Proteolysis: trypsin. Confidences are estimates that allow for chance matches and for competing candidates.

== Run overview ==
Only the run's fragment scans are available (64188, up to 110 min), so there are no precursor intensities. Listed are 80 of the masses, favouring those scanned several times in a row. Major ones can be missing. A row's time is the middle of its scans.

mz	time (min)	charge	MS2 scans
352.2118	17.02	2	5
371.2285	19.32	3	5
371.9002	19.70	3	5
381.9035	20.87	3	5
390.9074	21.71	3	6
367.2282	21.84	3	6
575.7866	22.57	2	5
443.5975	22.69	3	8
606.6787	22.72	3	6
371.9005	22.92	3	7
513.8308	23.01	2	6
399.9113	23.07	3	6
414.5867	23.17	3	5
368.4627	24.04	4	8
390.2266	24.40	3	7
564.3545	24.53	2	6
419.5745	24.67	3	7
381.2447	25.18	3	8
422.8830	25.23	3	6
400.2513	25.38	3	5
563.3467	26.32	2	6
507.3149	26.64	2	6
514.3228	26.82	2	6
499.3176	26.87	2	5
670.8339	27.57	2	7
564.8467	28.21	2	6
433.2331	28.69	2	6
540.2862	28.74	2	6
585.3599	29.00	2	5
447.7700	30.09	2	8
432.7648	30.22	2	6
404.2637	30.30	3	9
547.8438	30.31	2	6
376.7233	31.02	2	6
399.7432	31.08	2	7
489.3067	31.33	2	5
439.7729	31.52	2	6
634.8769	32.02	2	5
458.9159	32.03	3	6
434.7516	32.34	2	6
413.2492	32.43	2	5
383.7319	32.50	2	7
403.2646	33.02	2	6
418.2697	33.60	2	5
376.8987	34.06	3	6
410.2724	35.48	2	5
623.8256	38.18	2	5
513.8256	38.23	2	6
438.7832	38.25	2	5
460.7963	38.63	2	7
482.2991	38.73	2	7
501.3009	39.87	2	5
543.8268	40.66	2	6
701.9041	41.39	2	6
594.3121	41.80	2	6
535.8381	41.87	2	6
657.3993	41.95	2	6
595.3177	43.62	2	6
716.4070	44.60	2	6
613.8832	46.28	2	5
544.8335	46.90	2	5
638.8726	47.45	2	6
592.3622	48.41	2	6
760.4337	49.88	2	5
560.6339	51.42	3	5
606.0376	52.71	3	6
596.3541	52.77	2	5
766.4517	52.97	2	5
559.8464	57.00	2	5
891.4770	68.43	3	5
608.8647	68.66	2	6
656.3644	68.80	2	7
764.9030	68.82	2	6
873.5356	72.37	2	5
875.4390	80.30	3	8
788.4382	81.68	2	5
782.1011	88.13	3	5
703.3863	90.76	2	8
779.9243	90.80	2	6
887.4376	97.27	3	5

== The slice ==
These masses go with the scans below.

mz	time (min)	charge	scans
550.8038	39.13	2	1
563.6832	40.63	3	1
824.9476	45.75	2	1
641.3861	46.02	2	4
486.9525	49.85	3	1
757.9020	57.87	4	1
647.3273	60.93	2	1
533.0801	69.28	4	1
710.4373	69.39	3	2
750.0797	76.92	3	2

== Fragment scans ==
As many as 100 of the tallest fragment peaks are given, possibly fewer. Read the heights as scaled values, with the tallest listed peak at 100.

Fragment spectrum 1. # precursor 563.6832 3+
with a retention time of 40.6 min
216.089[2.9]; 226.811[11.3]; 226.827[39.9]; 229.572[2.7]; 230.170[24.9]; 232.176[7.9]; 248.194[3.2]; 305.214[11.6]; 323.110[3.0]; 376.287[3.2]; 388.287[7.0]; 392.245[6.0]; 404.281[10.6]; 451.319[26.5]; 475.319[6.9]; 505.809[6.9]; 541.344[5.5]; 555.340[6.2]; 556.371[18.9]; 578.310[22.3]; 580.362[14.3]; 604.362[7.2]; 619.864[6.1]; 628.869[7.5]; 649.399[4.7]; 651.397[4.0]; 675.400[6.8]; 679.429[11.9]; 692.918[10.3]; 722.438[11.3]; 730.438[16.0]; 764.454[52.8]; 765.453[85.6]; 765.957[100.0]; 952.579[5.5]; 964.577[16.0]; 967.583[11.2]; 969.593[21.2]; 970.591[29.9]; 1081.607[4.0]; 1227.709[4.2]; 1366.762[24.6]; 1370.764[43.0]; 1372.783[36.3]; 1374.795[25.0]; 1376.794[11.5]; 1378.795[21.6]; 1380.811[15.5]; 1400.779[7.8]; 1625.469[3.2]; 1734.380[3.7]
Peak annotations:
* 451.319 = y1
* 580.362 = y2
* 679.429 = y3
* 556.371 = y4^2+
* 649.399 = y6^2+
* 392.245 = b1
* 578.310 = b3
* 505.809 = b4^2+
* 555.340 = b5^2+
* 619.864 = b6^2+
* 305.214 = intact tag
Leading candidate: [+304.2071]-SADK[+304.2071]VEK[+304.2071]
Estimated confidence: 90%

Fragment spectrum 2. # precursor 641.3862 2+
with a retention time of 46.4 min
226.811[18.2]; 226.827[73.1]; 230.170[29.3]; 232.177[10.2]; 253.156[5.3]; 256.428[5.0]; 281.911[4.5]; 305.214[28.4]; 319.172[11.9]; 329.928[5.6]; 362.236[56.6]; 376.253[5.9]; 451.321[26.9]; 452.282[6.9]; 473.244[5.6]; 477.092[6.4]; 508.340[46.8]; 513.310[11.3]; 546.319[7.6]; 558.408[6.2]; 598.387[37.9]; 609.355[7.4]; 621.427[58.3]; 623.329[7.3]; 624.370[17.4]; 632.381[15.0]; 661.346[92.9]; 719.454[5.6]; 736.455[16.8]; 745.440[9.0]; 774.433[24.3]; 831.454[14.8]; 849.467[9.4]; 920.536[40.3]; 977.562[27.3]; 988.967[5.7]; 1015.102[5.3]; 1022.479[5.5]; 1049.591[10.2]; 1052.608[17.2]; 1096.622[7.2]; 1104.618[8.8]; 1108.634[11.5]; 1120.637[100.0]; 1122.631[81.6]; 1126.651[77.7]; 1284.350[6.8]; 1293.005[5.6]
Peak annotations:
* 451.321 = y1
* 508.340 = y2
* 621.427 = y3
* 736.455 = y4
* 920.536 = y6
* 362.236 = b1
* 546.319 = b3
* 661.346 = b4
* 774.433 = b5
* 831.454 = b6
* 632.381 = precursor-18^2+
* 305.214 = intact tag
Leading candidate: [+304.2071]-GPSDLGK[+304.2071]
Estimated confidence: 98%

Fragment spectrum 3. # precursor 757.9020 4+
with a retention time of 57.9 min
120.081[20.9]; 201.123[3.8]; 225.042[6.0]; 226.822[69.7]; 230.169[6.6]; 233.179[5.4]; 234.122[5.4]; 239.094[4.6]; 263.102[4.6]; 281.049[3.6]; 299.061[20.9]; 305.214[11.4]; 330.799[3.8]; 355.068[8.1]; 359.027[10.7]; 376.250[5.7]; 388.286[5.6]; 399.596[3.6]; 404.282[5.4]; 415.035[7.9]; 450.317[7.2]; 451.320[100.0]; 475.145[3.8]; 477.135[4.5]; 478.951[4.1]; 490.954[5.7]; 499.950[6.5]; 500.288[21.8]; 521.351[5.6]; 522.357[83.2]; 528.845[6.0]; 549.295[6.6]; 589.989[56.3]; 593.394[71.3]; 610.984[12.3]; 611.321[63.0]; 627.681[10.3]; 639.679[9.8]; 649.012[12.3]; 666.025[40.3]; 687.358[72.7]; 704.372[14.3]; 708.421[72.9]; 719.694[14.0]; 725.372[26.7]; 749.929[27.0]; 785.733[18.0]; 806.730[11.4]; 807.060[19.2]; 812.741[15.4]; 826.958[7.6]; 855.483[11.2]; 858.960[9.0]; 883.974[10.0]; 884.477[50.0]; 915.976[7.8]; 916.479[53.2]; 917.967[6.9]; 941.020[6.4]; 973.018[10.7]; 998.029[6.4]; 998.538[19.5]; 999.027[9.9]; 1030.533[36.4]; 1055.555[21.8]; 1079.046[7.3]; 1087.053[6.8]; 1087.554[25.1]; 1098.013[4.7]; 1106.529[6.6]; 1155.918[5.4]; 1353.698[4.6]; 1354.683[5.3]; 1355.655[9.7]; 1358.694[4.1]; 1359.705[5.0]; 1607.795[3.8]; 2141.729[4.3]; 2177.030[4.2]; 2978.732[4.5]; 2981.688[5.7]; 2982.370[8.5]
Peak annotations:
* 451.320 = y1
* 522.357 = y2
* 593.394 = y3
* 708.421 = y4
* 855.483 = y5
* 528.845 = b3^2+
* 749.929 = b7^2+
* 500.288 = b7^3+
* 549.295 = b8^3+
* 858.960 = b9^2+
* 916.479 = b10^2+
* 611.321 = b10^3+
* 973.018 = b11^2+
* 649.012 = b11^3+
* 1030.533 = b12^2+
* 687.358 = b12^3+
* 1087.554 = b13^2+
* 725.372 = b13^3+
* 812.741 = b15^3+
* 1079.046 = b13-17^2+
* 263.102 = internal-FD
* 120.081 = immonium F
* 305.214 = intact tag
Leading candidate: [+304.2071]-K[+304.2071]YRPETDM[+15.9949]ADLDNFDAAK[+304.2071]
Estimated confidence: 99%

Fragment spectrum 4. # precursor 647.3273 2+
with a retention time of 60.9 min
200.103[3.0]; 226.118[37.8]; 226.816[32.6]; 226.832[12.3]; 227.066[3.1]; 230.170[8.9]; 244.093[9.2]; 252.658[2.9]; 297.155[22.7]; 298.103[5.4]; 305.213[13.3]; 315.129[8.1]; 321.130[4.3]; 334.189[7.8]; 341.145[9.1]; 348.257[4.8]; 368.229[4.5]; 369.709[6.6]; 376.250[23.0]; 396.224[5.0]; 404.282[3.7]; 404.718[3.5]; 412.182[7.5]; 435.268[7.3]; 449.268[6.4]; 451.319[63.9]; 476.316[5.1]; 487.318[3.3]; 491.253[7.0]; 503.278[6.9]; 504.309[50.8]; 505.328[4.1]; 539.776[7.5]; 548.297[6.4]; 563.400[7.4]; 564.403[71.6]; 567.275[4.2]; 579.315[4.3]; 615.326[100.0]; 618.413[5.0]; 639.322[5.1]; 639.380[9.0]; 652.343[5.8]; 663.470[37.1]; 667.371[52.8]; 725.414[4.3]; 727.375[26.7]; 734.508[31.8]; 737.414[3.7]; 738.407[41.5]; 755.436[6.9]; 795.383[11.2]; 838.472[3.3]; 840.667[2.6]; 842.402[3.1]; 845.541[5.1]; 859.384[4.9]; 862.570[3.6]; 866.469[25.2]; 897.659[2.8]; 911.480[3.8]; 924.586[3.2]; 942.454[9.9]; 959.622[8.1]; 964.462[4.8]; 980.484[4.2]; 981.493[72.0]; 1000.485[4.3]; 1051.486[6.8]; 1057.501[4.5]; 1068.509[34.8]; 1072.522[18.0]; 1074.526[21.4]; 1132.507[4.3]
Peak annotations:
* 435.268 = y3
* 727.375 = y5
* 842.402 = y6
* 567.275 = b2
* 859.384 = b4
* 503.278 = b2-64
* 795.383 = b4-64
* 942.454 = b5-64
* 615.326 = precursor-64^2+
* 305.213 = intact tag
Leading candidate: [+304.2071]-M[+15.9949]DYEFLR
Estimated confidence: 85%
Likely interfering peptide: [+304.2071]-AQYAQDPQAVLK[+304.2071] (3+, m/z 647.37): y1 451.319, b2 504.309, y2 564.403, y3 663.470, b3 667.371, y4 734.508, b4 738.407, y5 862.570, b5 866.469, y6 959.622, b6 981.493

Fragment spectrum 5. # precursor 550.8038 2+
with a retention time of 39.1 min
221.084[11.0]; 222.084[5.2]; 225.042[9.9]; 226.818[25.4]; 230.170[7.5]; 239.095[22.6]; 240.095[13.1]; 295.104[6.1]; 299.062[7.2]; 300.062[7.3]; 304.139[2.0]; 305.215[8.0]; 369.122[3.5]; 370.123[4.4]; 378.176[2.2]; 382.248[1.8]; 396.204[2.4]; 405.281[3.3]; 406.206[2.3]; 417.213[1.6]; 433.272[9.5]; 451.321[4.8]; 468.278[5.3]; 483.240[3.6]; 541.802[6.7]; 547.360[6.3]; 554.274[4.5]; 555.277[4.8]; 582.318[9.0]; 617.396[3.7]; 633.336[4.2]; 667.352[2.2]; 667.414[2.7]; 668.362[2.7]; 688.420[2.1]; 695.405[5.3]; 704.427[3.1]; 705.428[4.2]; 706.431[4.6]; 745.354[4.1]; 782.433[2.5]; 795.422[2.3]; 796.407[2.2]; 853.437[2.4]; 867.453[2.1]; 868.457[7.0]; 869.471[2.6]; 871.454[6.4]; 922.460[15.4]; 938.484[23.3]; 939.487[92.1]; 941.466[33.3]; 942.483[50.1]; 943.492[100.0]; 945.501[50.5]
Peak annotations:
* 406.206 = y4
* 633.336 = y6
* 468.278 = b1
* 582.318 = b2
* 695.405 = b3
* 782.433 = b4
* 869.471 = b5
* 667.414 = a3
* 541.802 = precursor-18^2+
* 305.215 = intact tag
Leading candidate: [+304.2071]-YNLSSGR
Estimated confidence: 65%

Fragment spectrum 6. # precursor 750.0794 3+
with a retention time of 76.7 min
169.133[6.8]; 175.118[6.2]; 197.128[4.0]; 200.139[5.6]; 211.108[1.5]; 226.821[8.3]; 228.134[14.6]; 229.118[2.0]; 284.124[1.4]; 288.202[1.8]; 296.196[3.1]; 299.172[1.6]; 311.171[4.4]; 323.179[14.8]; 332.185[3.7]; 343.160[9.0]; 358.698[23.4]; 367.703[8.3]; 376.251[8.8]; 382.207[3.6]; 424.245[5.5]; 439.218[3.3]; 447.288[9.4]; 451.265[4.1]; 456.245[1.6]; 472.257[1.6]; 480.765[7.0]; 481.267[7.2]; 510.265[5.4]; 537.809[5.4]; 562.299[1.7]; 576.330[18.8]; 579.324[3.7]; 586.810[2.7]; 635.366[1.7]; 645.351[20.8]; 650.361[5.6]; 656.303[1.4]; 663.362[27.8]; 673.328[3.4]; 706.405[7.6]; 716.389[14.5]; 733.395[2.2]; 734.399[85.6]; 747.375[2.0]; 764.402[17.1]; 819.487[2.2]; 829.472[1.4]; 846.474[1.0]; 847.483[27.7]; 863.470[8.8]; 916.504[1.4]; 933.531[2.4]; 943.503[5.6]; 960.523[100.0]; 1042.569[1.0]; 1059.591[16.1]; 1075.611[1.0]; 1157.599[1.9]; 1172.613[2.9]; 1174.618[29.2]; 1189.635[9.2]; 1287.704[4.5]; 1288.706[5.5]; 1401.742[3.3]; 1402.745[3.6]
Peak annotations:
* 175.118 = y1
* 288.202 = y2
* 451.265 = y3
* 579.324 = y4
* 650.361 = y5
* 764.402 = y6
* 863.470 = y7
* 960.523 = y8
* 480.765 = y8^2+
* 1059.591 = y9
* 1174.618 = y10
* 1287.704 = y11
* 1401.742 = y12
* 376.251 = b1
* 447.288 = b2
* 576.330 = b3
* 663.362 = b4
* 734.399 = b5
* 847.483 = b6
* 1189.635 = b9
* 1288.706 = b10
* 562.299 = y4-17
* 747.375 = y6-17
* 472.257 = y8-17^2+
* 1042.569 = y9-17
* 1157.599 = y10-17
* 645.351 = b4-18
* 716.389 = b5-18
* 829.472 = b6-18
* 1172.613 = b9-17
* 635.366 = a4
* 706.405 = a5
* 819.487 = a6
* 169.133 = internal-VP-28
* 197.128 = internal-VP
* 200.139 = internal-LN-28
* 228.134 = internal-LN
* 229.118 = internal-ID
* 296.196 = internal-VPV
* 299.172 = internal-ALN
* 311.171 = internal-PVN
* 343.160 = internal-NID
* 382.207 = internal-PVNA
* 456.245 = internal-LNID
* 510.265 = internal-PVNAQ
* 673.328 = internal-PVNAQY
* 481.267 = y8^2+ isotope
* 1402.745 = y12 isotope
Leading candidate: [+304.2071]-AAESALNIDVPVNAQYIR
Estimated confidence: 99%

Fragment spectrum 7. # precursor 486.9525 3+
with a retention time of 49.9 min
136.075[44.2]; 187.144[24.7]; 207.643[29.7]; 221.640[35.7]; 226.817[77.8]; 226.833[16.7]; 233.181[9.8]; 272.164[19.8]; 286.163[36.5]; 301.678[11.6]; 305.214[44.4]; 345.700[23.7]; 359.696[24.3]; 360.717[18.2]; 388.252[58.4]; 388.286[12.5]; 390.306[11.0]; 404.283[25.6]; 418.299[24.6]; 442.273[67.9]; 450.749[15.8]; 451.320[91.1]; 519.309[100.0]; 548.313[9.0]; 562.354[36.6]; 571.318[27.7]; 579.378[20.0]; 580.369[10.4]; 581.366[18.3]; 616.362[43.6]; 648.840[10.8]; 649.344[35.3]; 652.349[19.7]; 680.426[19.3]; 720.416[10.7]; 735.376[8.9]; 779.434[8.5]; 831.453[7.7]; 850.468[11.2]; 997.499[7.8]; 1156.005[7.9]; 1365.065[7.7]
Peak annotations:
* 451.320 = y1
* 579.378 = y2
* 680.426 = y3
* 404.283 = b1
* 519.309 = b2
* 616.362 = b3
* 562.354 = y2-17
* 136.075 = immonium Y
* 305.214 = intact tag
Leading candidate: [+304.2071]-VDPYTQK[+304.2071]
Estimated confidence: 99%

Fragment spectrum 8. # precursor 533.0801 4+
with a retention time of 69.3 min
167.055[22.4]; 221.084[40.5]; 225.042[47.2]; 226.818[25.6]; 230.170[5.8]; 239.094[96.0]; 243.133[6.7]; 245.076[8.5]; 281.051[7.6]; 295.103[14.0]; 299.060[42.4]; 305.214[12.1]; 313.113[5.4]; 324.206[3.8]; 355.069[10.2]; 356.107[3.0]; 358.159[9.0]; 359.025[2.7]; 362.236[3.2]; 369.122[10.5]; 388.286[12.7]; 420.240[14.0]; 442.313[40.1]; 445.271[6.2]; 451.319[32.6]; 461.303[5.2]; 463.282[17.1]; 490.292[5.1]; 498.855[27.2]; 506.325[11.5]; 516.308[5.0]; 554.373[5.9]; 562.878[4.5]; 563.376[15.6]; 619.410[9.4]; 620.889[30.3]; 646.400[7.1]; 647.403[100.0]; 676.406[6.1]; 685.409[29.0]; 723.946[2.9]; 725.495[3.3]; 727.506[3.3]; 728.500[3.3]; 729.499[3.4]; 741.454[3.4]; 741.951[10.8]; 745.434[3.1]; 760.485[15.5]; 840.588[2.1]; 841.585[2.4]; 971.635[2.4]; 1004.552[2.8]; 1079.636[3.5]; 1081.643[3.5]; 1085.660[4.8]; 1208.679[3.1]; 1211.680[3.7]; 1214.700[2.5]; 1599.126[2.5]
Peak annotations:
* 451.319 = y1
* 442.313 = y2^2+
* 498.855 = y3^2+
* 563.376 = y4^2+
* 620.889 = y5^2+
* 685.409 = y6^2+
* 741.951 = y7^2+
* 362.236 = b1
* 463.282 = b2
* 647.403 = b4
* 760.485 = b5
* 1004.552 = b7
* 554.373 = y4-18^2+
* 676.406 = y6-18^2+
* 445.271 = b2-18
* 516.308 = b3-18
* 506.325 = a3
* 619.410 = a4
* 243.133 = internal-LE
* 245.076 = internal-ED
* 358.159 = internal-LED
* 305.214 = intact tag
Leading candidate: [+304.2071]-GTAILEDELK[+304.2071]K[+304.2071]
Estimated confidence: 99%

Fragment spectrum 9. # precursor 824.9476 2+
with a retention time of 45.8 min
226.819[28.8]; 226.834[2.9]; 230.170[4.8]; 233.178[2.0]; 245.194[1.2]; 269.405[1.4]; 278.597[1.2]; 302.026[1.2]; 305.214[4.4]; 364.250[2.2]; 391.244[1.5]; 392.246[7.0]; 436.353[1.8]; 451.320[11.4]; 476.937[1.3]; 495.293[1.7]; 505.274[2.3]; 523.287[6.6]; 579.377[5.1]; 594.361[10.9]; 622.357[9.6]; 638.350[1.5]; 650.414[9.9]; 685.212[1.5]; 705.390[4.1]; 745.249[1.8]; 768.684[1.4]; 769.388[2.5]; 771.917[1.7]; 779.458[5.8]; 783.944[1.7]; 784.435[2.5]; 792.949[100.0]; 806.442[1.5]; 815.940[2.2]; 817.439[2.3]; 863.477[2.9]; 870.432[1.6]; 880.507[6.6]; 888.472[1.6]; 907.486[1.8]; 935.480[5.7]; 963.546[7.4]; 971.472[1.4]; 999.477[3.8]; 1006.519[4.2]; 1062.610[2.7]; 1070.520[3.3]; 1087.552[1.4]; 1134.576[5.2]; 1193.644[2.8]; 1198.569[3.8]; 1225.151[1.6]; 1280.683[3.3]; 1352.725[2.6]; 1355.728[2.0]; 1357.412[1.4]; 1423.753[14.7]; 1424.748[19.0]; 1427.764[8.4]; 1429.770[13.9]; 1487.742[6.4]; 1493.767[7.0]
Peak annotations:
* 451.320 = y1
* 579.377 = y2
* 650.414 = y3
* 779.458 = y4
* 880.507 = y5
* 392.246 = b1
* 523.287 = b2
* 622.357 = b3
* 769.388 = b4
* 870.432 = b5
* 999.477 = b6
* 1070.520 = b7
* 1198.569 = b8
* 863.477 = y5-17
* 963.546 = y6-64
* 1062.610 = y7-64
* 1193.644 = y8-64
* 505.274 = b2-18
* 705.390 = b4-64
* 806.442 = b5-64
* 935.480 = b6-64
* 1006.519 = b7-64
* 1134.576 = b8-64
* 364.250 = a1
* 495.293 = a2
* 594.361 = a3
* 792.949 = precursor-64^2+
* 815.940 = precursor-18^2+
* 305.214 = intact tag
Leading candidate: [+304.2071]-SMVM[+15.9949]TEAQK[+304.2071]
Estimated confidence: 99%

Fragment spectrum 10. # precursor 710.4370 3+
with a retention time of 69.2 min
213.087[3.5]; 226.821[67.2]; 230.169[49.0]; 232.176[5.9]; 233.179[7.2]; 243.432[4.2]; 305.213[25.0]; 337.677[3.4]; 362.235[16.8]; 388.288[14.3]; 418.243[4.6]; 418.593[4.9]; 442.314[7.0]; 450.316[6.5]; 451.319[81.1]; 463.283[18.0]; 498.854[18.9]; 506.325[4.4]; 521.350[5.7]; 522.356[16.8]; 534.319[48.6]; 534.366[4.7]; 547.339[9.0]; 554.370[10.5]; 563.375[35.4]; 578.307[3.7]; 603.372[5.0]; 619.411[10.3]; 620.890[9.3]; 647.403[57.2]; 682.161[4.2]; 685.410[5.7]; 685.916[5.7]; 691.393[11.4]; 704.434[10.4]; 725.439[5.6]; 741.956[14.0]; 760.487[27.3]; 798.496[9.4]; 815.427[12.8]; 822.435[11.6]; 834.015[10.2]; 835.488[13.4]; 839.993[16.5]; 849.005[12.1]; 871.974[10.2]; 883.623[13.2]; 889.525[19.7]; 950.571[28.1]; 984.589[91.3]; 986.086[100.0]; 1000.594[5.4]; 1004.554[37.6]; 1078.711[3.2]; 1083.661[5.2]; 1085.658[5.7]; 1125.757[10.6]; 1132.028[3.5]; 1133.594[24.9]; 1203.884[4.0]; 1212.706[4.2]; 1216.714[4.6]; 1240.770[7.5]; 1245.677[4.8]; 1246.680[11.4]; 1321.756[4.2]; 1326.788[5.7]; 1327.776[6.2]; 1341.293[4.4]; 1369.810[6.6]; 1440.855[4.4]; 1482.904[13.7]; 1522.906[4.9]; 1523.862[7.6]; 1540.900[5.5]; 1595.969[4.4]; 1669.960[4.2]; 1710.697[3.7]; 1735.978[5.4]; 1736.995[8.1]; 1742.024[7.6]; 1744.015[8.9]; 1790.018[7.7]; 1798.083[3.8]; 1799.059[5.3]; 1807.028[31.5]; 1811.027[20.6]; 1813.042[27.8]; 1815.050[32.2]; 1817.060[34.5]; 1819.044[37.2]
The same neutral mass as scan 8, at another charge and at about the same time. Shared peaks include scan 8's b7, y1, y2^2+, y3^2+, y4^2+, y5^2+, y6^2+ and y7^2+.
Peak annotations:
* 451.319 = y1
* 883.623 = y2
* 442.314 = y2^2+
* 498.854 = y3^2+
* 1125.757 = y4
* 563.375 = y4^2+
* 1240.770 = y5
* 620.890 = y5^2+
* 1369.810 = y6
* 685.410 = y6^2+
* 1482.904 = y7
* 741.956 = y7^2+
* 1595.969 = y8
* 798.496 = y8^2+
* 834.015 = y9^2+
* 362.235 = b1
* 463.283 = b2
* 534.319 = b3
* 647.403 = b4
* 760.487 = b5
* 889.525 = b6
* 1004.554 = b7
* 1133.594 = b8
* 1246.680 = b9
* 839.993 = b10^2+
* 554.370 = y4-18^2+
* 506.325 = a3
* 619.411 = a4
* 704.434 = precursor-18^3+
* 305.213 = intact tag
* 685.916 = y6^2+ isotope
Leading candidate: [+304.2071]-GTAILEDELK[+304.2071]K[+304.2071]
Estimated confidence: 99%

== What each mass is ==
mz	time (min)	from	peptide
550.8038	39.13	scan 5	[+304.2071]-YNLSSGR (uncertain)
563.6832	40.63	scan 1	[+304.2071]-SADK[+304.2071]VEK[+304.2071]
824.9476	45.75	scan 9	[+304.2071]-SMVM[+15.9949]TEAQK[+304.2071]
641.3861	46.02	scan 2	[+304.2071]-GPSDLGK[+304.2071]
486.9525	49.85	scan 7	[+304.2071]-VDPYTQK[+304.2071]
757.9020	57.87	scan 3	[+304.2071]-K[+304.2071]YRPETDM[+15.9949]ADLDNFDAAK[+304.2071]
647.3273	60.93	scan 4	[+304.2071]-M[+15.9949]DYEFLR
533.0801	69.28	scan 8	[+304.2071]-GTAILEDELK[+304.2071]K[+304.2071]
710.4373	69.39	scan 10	[+304.2071]-GTAILEDELK[+304.2071]K[+304.2071]
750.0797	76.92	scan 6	[+304.2071]-AAESALNIDVPVNAQYIR